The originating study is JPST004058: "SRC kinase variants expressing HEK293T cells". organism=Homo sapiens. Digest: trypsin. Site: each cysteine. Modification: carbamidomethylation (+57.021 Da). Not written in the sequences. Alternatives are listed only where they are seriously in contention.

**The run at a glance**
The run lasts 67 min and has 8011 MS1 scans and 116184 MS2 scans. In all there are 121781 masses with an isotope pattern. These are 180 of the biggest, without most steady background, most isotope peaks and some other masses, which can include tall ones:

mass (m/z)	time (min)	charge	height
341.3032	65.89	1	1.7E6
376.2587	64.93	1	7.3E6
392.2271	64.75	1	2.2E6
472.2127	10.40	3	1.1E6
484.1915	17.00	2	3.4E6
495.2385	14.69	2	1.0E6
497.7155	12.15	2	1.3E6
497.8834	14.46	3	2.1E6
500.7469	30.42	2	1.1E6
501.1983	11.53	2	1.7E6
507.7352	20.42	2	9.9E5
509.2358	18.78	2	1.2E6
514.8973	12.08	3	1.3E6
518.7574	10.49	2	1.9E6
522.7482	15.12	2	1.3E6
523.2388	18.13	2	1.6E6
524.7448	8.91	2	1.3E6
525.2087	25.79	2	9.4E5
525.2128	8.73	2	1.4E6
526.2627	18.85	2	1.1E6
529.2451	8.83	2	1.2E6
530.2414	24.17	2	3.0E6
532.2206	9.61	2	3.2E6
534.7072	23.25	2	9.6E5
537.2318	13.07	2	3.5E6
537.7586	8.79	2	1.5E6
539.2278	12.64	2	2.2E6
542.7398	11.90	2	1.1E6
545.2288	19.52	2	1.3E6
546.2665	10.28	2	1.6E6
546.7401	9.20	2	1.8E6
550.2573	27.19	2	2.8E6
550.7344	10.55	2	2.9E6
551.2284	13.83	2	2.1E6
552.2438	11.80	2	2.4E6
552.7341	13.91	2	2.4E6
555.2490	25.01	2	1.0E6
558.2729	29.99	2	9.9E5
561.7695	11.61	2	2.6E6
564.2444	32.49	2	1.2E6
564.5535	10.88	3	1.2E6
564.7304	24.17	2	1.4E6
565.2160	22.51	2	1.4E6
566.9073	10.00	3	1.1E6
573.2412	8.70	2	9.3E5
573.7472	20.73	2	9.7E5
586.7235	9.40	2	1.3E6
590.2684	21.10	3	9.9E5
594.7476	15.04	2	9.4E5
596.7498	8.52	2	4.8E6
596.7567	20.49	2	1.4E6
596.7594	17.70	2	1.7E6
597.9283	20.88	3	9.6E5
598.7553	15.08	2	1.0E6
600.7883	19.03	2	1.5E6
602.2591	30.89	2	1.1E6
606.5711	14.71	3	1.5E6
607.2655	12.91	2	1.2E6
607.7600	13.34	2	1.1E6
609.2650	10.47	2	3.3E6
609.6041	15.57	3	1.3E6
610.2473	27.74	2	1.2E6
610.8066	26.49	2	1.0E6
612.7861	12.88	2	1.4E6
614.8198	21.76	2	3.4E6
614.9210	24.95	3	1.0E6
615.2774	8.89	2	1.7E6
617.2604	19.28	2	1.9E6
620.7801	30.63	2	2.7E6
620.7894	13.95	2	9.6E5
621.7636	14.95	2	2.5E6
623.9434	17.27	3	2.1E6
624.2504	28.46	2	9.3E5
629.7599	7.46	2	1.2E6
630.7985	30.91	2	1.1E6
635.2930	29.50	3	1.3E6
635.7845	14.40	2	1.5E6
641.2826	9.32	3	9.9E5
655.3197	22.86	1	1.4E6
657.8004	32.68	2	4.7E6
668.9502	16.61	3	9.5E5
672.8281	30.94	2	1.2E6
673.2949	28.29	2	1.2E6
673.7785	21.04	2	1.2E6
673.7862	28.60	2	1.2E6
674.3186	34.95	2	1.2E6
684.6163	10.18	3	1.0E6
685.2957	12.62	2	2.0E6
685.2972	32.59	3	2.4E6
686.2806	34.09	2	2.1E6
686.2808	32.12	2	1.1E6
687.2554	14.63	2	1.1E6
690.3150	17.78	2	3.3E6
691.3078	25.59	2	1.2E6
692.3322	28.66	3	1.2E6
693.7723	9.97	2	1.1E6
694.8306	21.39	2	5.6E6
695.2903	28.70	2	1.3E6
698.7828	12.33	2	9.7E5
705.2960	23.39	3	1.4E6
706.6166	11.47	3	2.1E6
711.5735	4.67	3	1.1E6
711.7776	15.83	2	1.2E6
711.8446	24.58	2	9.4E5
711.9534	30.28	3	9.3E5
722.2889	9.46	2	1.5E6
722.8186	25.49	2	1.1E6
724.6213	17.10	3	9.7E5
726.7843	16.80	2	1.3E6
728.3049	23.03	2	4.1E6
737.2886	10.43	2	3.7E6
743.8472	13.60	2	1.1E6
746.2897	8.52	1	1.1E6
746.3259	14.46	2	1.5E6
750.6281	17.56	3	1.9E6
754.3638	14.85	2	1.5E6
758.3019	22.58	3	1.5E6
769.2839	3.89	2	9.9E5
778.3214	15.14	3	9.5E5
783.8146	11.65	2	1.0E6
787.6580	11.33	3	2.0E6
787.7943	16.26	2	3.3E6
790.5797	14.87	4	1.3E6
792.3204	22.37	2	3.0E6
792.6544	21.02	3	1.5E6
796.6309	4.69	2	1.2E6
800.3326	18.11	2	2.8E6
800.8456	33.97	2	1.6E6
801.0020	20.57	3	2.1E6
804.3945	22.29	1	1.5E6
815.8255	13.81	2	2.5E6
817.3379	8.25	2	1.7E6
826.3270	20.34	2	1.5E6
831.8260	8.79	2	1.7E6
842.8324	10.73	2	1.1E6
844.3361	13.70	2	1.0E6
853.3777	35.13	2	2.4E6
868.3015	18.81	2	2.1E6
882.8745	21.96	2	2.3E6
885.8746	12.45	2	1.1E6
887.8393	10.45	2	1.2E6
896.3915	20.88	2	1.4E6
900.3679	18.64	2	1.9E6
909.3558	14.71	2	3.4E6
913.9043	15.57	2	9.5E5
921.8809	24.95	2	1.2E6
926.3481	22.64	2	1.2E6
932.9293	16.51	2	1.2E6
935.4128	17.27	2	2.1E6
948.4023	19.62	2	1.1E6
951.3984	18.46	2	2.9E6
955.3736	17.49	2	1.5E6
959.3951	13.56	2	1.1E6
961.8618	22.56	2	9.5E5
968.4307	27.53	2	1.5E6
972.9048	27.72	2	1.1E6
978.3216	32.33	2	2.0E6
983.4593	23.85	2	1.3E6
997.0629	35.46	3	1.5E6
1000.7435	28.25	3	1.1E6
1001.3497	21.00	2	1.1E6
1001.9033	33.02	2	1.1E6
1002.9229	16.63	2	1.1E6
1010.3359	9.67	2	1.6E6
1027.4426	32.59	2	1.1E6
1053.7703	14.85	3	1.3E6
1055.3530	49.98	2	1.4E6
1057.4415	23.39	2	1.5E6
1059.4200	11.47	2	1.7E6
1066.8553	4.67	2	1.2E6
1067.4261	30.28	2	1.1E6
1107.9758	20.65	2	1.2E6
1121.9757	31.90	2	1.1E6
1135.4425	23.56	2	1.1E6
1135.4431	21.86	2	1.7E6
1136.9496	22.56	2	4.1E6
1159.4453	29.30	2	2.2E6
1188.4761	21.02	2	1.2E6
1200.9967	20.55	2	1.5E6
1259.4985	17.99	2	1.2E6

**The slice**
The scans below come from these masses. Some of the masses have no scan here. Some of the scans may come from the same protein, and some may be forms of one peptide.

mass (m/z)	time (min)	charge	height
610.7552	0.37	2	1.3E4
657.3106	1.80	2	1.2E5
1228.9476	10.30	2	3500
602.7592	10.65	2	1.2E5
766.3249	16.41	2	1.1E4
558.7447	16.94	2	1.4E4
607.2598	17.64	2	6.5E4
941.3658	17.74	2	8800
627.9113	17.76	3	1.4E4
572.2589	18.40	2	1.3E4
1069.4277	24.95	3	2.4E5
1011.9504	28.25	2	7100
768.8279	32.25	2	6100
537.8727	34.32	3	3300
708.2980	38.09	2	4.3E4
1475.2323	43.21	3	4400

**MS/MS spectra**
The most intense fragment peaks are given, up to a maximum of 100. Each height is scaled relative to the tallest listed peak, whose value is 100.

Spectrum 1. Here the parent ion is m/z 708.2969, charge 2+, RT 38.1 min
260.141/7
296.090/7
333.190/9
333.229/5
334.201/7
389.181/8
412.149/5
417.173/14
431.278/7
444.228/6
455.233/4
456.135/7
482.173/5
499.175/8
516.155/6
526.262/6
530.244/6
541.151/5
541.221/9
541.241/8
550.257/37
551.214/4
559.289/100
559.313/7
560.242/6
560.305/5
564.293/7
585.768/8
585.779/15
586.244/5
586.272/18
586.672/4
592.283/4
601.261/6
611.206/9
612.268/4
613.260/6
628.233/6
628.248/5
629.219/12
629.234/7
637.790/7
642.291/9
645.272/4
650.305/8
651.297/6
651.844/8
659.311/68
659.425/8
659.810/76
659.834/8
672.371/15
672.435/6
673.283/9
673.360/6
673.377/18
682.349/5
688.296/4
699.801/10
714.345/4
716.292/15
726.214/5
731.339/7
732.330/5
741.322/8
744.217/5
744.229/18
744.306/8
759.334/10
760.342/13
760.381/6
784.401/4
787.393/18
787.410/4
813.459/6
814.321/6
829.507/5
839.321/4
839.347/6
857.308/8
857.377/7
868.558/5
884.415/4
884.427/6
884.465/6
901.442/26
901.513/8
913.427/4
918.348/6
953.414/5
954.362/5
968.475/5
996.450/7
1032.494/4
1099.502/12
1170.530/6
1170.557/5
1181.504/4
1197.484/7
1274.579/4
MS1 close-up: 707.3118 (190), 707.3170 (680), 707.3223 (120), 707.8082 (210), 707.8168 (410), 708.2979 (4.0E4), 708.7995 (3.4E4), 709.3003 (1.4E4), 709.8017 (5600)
Peak assignments:
y2: 333.190
y4: 559.289
y5: 672.371
y6: 787.393
y7: 901.442
y9: 1197.484
b6: 744.229
b7: 857.308
b8: 954.362
y3-H2O: 444.228
y7-NH3: 884.415
y9-H3PO4: 1099.502
y9-H3PO4^2: 550.257
y10-H3PO4^2: 585.779
b4-H3PO4: 417.173
b6-H2O: 726.214
b7-H3PO4: 759.334
prec-H3PO4^2: 659.311
prec-H3PO4^2 M+1: 659.810
Proposed peptide: FAS(ph)ENDLPEWK - confident

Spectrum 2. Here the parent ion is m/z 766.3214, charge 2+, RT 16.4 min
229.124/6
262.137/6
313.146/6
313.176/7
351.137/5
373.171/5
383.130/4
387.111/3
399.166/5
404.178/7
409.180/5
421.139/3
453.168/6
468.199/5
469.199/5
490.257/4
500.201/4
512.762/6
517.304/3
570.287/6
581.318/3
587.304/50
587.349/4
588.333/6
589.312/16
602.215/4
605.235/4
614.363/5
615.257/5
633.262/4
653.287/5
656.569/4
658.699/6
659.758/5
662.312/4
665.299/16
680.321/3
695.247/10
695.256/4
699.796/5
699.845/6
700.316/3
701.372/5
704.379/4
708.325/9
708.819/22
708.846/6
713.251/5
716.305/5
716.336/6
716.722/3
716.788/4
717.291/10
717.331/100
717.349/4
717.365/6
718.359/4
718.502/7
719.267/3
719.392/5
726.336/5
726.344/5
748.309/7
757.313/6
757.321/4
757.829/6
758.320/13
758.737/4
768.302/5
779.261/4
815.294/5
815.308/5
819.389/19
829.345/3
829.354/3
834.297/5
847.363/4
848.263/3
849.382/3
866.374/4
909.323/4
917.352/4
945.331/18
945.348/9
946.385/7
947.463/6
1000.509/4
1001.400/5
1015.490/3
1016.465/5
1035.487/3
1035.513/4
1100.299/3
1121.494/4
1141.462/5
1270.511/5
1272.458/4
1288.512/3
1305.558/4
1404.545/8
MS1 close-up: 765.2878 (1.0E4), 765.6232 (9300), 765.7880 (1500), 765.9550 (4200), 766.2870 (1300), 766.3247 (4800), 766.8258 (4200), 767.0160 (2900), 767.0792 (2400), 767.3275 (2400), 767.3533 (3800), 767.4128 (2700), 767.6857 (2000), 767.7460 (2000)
Peak assignments:
y2: 262.137
y4: 490.257
y5: 587.304
y7: 819.389
y8: 947.463
y10: 1121.494
y11: 1288.512
b6: 713.251
b8: 945.331
b10: 1141.462
b11: 1270.511
y3-H2O: 373.171
y5-NH3: 570.287
y9-H2O: 1016.465
y12-H3PO4: 1305.558
y12-H3PO4^2: 653.287
b3-H3PO4: 313.146
b6-H2O: 695.247
b8-H3PO4: 847.363
a3: 383.130
prec-H3PO4^2: 717.331
prec-H2O^2: 757.313
internal SSQT: 404.178
Proposed peptide: KDS(ph)SSQTMPVEDK - possible or KDSS(ph)SQTMPVEDK - unlikely or KDSSS(ph)QTMPVEDK - unlikely
These differ only in where the modification sits.

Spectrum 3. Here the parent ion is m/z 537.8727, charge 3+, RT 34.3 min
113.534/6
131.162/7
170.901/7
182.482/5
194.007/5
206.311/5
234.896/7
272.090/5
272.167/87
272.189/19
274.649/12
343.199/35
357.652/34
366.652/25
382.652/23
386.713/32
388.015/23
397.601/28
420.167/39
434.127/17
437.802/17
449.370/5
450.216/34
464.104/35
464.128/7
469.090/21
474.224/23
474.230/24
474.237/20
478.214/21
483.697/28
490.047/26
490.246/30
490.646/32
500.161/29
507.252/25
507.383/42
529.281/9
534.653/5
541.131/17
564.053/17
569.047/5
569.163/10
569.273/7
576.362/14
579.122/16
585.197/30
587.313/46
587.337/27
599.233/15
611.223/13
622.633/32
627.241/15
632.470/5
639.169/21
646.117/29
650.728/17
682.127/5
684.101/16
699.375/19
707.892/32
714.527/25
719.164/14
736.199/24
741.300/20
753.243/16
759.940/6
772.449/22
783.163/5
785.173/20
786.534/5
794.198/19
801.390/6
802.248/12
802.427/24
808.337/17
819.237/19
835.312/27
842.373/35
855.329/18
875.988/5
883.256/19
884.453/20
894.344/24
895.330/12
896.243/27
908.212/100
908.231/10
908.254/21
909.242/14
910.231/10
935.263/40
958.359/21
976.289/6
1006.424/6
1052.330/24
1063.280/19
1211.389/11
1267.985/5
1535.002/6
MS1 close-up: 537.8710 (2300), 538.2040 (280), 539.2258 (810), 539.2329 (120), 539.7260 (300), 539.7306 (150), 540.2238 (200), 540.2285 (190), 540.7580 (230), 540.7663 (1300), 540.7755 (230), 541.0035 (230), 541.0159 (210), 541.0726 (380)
Peak assignments:
y4: 490.246
y5: 587.313
b5: 585.197
b10^2: 611.223
y7-H3PO4: 801.390
Proposed peptide: KDSSS(ph)QT(ph)MPVEDK - unlikely or KDSS(ph)SQT(ph)MPVEDK - unlikely or KDS(ph)SSQT(ph)MPVEDK - unlikely
These differ only in where the modification sits.

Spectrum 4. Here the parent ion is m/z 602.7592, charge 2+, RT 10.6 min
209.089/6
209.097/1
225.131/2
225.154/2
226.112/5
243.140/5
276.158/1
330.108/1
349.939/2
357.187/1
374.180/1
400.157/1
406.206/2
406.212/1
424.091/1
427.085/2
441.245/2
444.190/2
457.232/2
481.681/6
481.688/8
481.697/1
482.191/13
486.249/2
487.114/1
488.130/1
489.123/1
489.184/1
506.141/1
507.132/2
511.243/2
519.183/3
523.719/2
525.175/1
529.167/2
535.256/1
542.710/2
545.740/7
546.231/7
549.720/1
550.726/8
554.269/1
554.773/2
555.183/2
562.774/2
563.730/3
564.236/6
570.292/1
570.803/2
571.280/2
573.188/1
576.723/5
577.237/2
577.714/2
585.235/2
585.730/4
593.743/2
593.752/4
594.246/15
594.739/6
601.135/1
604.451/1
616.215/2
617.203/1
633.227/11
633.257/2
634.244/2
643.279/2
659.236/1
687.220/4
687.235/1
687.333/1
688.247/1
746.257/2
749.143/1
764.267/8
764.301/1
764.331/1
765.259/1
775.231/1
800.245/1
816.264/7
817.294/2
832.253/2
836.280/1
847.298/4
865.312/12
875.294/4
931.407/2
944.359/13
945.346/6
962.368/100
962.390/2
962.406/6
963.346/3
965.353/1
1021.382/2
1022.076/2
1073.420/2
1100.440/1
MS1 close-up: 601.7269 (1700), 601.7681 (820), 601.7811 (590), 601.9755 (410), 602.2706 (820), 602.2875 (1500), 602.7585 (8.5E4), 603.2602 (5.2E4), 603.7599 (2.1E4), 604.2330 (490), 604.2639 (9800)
Peak assignments:
y2: 276.158
y3: 519.183
y4: 633.227
y5: 764.267
y6: 865.312
y7: 962.368
y7^2: 481.688
y8^2: 545.740
b2: 243.140
b4: 441.245
y5-H2O: 746.257
y6-H2O: 847.298
y7-H2O: 944.359
y7-NH3: 945.346
b2-H2O: 225.131
b5-H2O: 554.269
prec-H2O^2: 593.752
prec-NH3^2: 594.246
internal PTMN: 444.190
internal MNY(ph): 489.123
internal PTMNY(ph): 687.220
internal PTMNY(ph)E: 816.264
Proposed peptide: NKPTMNY(ph)EK - confident

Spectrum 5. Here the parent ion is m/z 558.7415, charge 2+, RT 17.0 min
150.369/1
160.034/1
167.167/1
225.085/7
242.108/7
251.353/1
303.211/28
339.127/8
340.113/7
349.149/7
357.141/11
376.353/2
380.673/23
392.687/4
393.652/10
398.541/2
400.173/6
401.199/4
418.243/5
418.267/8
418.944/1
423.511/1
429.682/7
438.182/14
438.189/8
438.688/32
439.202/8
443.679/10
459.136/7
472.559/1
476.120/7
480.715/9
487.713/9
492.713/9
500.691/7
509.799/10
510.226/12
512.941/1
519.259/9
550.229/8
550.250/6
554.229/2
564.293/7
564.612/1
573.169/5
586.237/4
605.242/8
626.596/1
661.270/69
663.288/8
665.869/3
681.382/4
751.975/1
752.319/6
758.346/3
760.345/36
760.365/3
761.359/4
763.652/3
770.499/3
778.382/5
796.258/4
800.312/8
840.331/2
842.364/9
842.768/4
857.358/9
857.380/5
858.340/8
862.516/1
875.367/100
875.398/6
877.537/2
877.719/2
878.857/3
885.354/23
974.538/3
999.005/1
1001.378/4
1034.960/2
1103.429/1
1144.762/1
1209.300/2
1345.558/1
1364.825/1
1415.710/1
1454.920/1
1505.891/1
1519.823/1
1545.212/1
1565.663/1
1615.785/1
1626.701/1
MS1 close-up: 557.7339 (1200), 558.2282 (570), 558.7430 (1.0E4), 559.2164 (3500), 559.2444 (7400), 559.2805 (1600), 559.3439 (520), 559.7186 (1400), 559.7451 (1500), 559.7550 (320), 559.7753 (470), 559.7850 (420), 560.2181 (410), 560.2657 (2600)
Peak assignments:
y6: 760.345
y6^2: 380.673
y7: 875.367
y7^2: 438.189
b4: 357.141
y7-H2O: 857.358
y7-NH3: 858.340
b4-H2O: 339.127
prec-NH3^2: 550.229
Proposed peptide: GPSDATGLY(ph)R - likely

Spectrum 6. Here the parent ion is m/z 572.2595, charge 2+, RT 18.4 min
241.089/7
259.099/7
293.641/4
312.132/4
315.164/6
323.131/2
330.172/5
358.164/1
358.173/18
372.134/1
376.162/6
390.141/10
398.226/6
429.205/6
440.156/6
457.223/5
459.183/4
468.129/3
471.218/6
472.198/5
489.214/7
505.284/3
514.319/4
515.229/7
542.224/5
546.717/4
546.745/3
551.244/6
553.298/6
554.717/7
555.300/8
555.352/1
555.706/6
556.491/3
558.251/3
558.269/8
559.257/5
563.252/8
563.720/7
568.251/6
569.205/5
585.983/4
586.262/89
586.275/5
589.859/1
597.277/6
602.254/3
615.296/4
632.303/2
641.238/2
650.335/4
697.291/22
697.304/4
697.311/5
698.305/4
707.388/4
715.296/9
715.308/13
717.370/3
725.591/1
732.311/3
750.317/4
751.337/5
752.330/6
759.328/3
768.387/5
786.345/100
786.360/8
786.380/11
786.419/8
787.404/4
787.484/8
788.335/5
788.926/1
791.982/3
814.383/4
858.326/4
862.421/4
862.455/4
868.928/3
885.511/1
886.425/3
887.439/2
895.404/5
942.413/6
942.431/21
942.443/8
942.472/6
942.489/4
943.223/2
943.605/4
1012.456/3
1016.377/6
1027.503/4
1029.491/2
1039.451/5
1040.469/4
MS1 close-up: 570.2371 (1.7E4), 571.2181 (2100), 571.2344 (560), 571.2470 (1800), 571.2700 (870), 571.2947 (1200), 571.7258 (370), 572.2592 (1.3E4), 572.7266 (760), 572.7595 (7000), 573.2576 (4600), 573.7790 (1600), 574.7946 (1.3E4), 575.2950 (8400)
Peak assignments:
y2: 390.141
y3: 489.214
y4: 586.262
y5: 715.308
y5^2: 358.164
y6: 786.345
y8: 942.431
y9^2: 515.229
b3: 259.099
b4: 358.173
b5: 429.205
b6: 558.251
y2-H2O: 372.134
y4-H2O: 568.251
y5-H2O: 697.291
y9-NH3: 1012.456
b3-H2O: 241.089
prec-H2O^2: 563.252
internal SGVA: 315.164
internal PVY(ph): 440.156
Proposed peptide: NSGVAEPVY(ph)K - confident

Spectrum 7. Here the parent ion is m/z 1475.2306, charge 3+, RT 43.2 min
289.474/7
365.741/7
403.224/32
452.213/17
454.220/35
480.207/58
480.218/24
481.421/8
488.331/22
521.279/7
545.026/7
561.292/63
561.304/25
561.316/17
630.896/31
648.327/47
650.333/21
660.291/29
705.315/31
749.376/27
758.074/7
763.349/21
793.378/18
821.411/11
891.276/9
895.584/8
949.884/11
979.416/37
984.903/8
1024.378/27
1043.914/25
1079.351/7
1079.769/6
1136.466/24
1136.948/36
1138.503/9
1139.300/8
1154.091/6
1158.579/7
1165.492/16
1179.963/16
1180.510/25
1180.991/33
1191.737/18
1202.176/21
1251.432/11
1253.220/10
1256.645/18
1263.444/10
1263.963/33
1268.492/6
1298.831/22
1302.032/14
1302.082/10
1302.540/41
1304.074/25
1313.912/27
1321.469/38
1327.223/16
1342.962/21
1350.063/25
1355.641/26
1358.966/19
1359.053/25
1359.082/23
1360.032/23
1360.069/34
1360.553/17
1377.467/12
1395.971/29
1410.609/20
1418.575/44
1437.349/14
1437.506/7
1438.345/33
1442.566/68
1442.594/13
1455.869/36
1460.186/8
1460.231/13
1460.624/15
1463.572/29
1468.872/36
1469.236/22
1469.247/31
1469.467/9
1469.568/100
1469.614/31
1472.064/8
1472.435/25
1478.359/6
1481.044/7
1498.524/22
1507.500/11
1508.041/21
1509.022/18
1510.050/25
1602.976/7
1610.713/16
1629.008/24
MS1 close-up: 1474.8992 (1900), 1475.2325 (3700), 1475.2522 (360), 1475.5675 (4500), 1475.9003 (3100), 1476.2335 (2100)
Peak assignments:
y3: 403.224
y5: 561.304
y6: 648.327
y7: 749.376
y11: 1165.492
y13^2: 705.315
b4: 480.207
b8: 979.416
y26-H3PO4^2: 1350.063
b6-H2O: 660.291
a4: 452.213
prec-H2O^3: 1468.872
prec-NH3^3: 1469.236
prec-NH3^3 M+1: 1469.568
Proposed peptide: TQSYPTDWSDDESNNPFSSTDAN(deam)GDS(ph)NPFDDDATSGTEVR via the M+1 peak - unlikely or TQSYPTDWSDDESNN(deam)PFSSTDANGDS(ph)NPFDDDATSGTEVR via the M+1 peak - unlikely or TQSYPTDWSDDESNNPFSSTDANGDS(ph)N(deam)PFDDDATSGTEVR via the M+1 peak - unlikely or TQSYPTDWSDDESN(deam)NPFSSTDANGDS(ph)NPFDDDATSGTEVR via the M+1 peak - unlikely

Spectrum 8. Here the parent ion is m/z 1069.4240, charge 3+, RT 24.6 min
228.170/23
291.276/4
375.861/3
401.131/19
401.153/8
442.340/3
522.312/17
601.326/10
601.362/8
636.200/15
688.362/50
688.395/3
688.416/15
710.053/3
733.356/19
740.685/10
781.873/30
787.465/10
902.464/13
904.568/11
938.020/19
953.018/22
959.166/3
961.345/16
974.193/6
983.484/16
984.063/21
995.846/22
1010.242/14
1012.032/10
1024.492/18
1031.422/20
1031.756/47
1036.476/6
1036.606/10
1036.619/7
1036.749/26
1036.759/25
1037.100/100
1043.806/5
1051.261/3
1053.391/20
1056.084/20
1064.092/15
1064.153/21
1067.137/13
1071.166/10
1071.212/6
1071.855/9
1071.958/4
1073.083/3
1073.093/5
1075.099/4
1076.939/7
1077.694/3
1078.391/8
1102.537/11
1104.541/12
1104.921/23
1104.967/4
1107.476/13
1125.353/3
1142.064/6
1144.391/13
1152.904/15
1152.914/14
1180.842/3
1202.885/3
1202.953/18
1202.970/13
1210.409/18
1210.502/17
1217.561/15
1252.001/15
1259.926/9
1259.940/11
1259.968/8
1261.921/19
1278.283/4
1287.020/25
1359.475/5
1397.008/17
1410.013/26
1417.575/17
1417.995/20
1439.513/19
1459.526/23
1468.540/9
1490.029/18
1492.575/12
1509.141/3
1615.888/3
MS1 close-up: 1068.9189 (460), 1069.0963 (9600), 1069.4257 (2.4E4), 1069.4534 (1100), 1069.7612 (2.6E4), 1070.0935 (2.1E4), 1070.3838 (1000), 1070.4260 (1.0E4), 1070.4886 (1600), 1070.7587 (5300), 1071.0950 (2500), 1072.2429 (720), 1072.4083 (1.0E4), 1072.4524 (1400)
Peak assignments: none made
Proposed peptide: unknown

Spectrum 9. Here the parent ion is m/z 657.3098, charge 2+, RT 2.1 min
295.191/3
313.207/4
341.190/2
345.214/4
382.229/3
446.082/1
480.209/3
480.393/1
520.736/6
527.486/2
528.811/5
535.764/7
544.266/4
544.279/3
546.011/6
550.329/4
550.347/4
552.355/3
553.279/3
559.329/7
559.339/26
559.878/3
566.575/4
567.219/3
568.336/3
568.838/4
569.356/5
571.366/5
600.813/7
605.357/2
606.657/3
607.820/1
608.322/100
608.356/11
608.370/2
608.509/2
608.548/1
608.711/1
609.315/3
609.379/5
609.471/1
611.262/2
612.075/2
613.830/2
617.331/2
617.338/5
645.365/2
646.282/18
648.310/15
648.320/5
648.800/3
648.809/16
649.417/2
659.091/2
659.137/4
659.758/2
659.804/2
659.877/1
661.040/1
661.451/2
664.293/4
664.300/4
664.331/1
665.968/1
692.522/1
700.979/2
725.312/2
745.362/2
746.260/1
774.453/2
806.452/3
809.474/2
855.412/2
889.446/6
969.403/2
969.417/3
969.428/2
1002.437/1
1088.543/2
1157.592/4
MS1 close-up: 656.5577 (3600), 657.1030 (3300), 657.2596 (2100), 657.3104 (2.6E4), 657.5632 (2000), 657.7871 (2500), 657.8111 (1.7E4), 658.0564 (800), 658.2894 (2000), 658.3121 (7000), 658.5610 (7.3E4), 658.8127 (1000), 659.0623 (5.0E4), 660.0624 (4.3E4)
Peak assignments:
y3: 345.214
b2: 313.207
b3: 480.209
b7: 969.403
y5-H2O: 552.355
b3-H3PO4: 382.229
b5-H3PO4: 646.282
prec-H3PO4^2: 608.322
prec-H2O^2: 648.310
prec-NH3^2: 648.800
prec-H2O^2 M+1: 648.809
Proposed peptide: RRS(ph)PS(ph)PKPTK - possible or RRS(ph)PSPKPT(ph)K - unlikely
These differ only in where the modification sits.

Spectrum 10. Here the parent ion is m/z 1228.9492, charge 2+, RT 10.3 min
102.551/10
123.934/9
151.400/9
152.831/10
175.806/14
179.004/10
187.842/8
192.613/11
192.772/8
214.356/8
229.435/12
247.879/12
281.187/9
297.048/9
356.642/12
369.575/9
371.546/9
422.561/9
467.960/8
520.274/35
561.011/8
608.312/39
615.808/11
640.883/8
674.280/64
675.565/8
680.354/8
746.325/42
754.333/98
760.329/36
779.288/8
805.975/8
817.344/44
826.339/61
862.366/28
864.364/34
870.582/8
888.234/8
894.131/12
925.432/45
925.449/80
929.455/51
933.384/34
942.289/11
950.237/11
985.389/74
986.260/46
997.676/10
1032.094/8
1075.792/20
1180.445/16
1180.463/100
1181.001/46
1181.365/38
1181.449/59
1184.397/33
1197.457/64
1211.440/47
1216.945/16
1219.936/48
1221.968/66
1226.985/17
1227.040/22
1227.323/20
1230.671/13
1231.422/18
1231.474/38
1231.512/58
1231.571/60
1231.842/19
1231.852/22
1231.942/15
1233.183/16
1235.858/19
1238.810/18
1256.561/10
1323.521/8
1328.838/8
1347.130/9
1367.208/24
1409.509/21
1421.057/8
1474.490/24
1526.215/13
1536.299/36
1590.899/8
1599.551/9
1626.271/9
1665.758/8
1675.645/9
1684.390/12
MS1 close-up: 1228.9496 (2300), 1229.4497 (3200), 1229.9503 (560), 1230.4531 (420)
Peak assignments:
y5: 520.274
y7: 754.333
b6: 674.280
b8: 862.366
b9: 933.384
prec-H2O^2: 1219.936
Proposed peptide: SQNSQESTADES(ph)EDDM(ox)SSQASK - unlikely or SQNSQESTADESEDDM(ox)S(ph)SQASK - unlikely or S(ph)QNSQESTADESEDDM(ox)SSQASK - unlikely
These differ only in where the modification sits.

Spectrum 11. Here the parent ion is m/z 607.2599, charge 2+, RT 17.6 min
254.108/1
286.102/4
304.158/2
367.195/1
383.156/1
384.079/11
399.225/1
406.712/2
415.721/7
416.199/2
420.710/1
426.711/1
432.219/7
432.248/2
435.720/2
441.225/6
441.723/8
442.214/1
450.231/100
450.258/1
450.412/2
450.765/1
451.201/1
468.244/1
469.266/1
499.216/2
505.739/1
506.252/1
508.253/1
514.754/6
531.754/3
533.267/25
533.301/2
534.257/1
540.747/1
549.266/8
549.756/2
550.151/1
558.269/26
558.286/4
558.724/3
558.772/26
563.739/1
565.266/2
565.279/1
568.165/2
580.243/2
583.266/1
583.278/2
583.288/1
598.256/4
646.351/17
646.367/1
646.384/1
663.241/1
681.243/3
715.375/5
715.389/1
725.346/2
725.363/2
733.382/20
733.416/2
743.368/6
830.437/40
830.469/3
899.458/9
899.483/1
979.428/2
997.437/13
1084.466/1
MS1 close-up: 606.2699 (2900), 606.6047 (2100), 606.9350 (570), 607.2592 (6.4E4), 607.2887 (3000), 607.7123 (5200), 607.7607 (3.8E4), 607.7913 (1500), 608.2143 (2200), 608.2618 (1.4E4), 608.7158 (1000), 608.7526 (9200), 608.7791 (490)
Peak assignments:
y2: 304.158
y3: 432.219
y4: 533.267
y5: 646.351
y6: 733.382
y6^2: 367.195
y7: 830.437
y7^2: 415.721
y8: 997.437
y8^2: 499.216
y9^2: 563.739
b3: 384.079
b5: 568.165
b6: 681.243
y6-H2O: 715.375
y7-H2O^2: 406.712
y8-H3PO4: 899.458
y8-H2O: 979.428
y8-H3PO4^2: 450.231
y9-H3PO4^2: 514.754
b3-H3PO4: 286.102
b4-H3PO4: 383.156
b5-H2O: 550.151
b6-H3PO4: 583.278
b6-H2O: 663.241
prec-H3PO4^2: 558.269
prec-H2O^2: 598.256
internal PSLT: 399.225
prec-H3PO4^2 M+1: 558.772
Proposed peptide: SES(ph)PSLTQER - confident

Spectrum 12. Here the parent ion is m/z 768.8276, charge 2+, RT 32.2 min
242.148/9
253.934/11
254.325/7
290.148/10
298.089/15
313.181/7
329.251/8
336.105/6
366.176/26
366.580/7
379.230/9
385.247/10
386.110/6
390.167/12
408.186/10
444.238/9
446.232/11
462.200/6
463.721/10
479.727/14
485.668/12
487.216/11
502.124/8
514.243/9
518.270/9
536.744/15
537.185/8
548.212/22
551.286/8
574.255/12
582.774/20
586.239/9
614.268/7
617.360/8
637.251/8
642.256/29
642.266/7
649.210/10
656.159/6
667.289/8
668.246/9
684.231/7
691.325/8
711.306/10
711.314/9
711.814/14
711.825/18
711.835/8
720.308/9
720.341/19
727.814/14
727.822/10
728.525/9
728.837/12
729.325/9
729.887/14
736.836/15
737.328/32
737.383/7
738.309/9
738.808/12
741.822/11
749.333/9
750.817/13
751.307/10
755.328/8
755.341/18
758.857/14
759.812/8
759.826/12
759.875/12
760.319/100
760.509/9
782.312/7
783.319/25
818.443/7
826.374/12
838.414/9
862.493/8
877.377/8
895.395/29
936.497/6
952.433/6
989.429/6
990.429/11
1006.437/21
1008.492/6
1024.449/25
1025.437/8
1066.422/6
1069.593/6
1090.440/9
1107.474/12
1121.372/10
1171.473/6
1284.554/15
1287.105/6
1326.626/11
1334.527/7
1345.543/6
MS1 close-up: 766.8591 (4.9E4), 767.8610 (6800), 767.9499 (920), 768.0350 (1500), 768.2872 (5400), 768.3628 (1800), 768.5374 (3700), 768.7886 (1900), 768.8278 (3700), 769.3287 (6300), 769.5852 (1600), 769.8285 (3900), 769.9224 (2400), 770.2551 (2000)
Peak assignments:
y4: 548.212
y6: 782.312
y7: 895.395
y8: 1024.449
y9: 1171.473
y9^2: 586.239
y10: 1284.554
y11^2: 711.314
b3: 366.176
b5: 642.256
b6: 755.341
b8: 989.429
y7-H2O: 877.377
y8-H2O: 1006.437
y9-CH4SO: 1107.474
b6-H2O: 737.328
b7-CH4SO: 838.414
b9-H2O^2: 536.744
prec-H2O^2: 759.826
prec-NH3^2: 760.319
internal IM(ox)E: 390.167
y11^2 M+1: 711.814
Proposed peptide: DHIM(ox)EIFSTY(ph)GK - confident

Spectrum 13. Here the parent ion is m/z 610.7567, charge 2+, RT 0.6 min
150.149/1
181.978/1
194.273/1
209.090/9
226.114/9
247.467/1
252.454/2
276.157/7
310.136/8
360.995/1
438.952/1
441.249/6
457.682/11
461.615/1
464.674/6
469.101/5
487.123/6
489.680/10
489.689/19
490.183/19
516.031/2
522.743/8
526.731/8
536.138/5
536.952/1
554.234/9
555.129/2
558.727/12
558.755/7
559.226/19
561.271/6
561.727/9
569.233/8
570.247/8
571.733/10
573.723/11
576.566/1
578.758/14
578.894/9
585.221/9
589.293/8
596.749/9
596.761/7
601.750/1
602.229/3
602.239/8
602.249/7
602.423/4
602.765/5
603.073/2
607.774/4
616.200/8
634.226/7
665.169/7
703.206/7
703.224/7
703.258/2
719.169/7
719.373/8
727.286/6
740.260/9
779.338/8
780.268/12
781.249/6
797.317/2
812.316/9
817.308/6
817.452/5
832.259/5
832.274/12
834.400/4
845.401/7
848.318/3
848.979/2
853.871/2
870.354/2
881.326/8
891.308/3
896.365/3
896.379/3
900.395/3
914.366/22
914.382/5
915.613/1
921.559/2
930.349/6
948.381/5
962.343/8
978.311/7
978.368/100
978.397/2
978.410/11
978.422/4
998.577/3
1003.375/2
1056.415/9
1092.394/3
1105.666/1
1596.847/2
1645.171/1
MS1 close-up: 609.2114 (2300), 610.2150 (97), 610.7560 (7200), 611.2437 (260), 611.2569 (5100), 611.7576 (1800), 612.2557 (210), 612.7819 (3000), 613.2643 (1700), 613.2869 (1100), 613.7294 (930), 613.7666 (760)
Relative to scan 4, this peptide measures about 16.00 Da heavier. Shared peaks include scan 4's b4 and y2. Shifted by that mass, divided by the ion's charge: that scan's y5 to 780.268, y7 to 978.368, y7^2 to 489.689.
Peak assignments:
y2: 276.157
y5: 780.268
y7: 978.368
y7^2: 489.689
b4: 441.249
y4-NH3: 616.200
y7-CH4SO: 914.366
b7-NH3^2: 464.674
prec-CH4SO^2: 578.758
prec-H2O^2: 601.750
prec-NH3^2: 602.239
internal NY(ph)E: 487.123
internal PTM(ox)NY(ph): 703.224
internal PTM(ox)NY(ph)E: 832.259
Proposed peptide: NKPTM(ox)NY(ph)EK - probable

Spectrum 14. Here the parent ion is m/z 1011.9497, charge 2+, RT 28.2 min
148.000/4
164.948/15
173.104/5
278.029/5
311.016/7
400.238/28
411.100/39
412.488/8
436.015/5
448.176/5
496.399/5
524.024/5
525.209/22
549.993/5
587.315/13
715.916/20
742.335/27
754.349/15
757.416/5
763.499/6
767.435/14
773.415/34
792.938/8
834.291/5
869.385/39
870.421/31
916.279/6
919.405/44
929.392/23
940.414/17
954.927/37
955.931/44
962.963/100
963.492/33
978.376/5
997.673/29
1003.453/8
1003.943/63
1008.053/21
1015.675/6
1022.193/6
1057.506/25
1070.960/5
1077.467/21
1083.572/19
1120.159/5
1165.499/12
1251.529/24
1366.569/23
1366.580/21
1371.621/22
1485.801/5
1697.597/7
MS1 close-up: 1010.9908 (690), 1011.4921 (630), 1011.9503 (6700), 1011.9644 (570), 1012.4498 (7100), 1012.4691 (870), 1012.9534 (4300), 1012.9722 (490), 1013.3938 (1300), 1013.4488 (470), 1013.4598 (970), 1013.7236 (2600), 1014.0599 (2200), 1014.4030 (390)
Peak assignments:
y4: 525.209
y8: 940.414
y9: 1077.467
y11: 1251.529
y12: 1366.569
y16^2: 919.405
y17^2: 954.927
y16-H3PO4^2: 870.421
b7-H2O: 754.349
b9-NH3: 929.392
prec-H3PO4^2: 962.963
prec-NH3^2: 1003.453
Proposed peptide: NATLAWDSSHSSIQNS(ph)PK - likely or NATLAWDSSHS(ph)SIQNSPK - unlikely
These differ only in where the modification sits.

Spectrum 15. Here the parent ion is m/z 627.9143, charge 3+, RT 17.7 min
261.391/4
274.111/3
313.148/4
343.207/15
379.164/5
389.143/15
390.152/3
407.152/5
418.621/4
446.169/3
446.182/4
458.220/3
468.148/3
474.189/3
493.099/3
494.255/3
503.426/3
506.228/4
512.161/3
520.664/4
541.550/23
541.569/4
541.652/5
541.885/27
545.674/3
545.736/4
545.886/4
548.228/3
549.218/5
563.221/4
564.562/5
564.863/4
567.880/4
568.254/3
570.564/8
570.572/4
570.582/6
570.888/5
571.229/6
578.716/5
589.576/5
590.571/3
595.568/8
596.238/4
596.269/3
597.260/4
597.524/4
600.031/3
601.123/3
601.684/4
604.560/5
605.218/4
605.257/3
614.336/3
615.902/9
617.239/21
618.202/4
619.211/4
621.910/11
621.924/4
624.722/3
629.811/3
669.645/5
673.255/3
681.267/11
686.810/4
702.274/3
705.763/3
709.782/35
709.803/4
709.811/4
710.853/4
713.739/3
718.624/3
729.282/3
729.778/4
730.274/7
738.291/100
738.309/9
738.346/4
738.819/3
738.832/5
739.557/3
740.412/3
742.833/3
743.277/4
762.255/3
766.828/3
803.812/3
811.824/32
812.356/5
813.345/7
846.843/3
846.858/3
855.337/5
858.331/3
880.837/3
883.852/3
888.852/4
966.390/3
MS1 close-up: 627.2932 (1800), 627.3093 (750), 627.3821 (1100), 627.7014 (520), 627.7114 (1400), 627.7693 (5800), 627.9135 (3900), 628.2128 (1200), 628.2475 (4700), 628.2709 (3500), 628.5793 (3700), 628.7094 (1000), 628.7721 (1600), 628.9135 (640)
Peak assignments:
y3: 343.207
y5: 614.336
y9^2: 617.239
y10^2: 681.267
y11^2: 709.782
y12^2: 738.291
y13^2: 811.824
y13^3: 541.550
y14^2: 855.337
y14^3: 570.564
y15^2: 883.852
b4: 407.152
y12-H2O^2: 729.282
y12-NH3^2: 729.778
b4-H2O: 389.143
b5-H2O: 446.169
a4: 379.164
prec-H2O^3: 621.910
internal ECR: 446.182
y13^3 M+1: 541.885
Proposed peptide: N(deam)GSFGGQY(ph)SECRDPAR - probable

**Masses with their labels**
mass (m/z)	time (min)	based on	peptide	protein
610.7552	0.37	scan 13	NKPTM(ox)NY(ph)EK	GABPA
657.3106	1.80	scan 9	RRS(ph)PS(ph)PKPTK (site uncertain)	RNPS1
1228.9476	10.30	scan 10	SQNSQESTADES(ph)EDDM(ox)SSQASK (only a guess)	FANCD2, if the peptide is right
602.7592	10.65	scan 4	NKPTMNY(ph)EK	GABPA
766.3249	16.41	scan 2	KDS(ph)SSQTMPVEDK (site uncertain)	CIZ1
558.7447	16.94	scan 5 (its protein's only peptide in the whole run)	GPSDATGLY(ph)R (uncertain)	FAM107A, if the peptide is right (rests on one peptide)
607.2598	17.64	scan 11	SES(ph)PSLTQER	FANCD2
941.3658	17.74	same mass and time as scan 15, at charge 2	N(deam)GSFGGQY(ph)SECRDPAR	AKAP8
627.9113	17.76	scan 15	N(deam)GSFGGQY(ph)SECRDPAR	AKAP8
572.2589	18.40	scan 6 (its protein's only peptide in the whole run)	NSGVAEPVY(ph)K	MARF1 (rests on one peptide)
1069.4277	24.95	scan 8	unlabelled	-
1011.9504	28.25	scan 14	NATLAWDSSHSSIQNS(ph)PK (site uncertain)	ABCC5
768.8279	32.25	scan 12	DHIM(ox)EIFSTY(ph)GK	RNPS1
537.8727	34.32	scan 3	KDSSS(ph)QT(ph)MPVEDK (only a guess)	CIZ1, if the peptide is right
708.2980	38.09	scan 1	FAS(ph)ENDLPEWK	RANBP1
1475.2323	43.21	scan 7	TQSYPTDWSDDESNNPFSSTDAN(deam)GDS(ph)NPFDDDATSGTEVR via the M+1 peak (only a guess)	PACSIN2, if the peptide is right

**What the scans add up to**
- Scans 9 and 12: 2 peptides of RNA-binding protein with serine-rich domain 1 (RNPS1, Q15287). These scans cover residues 153-162 and 175-186 of its 305 residues.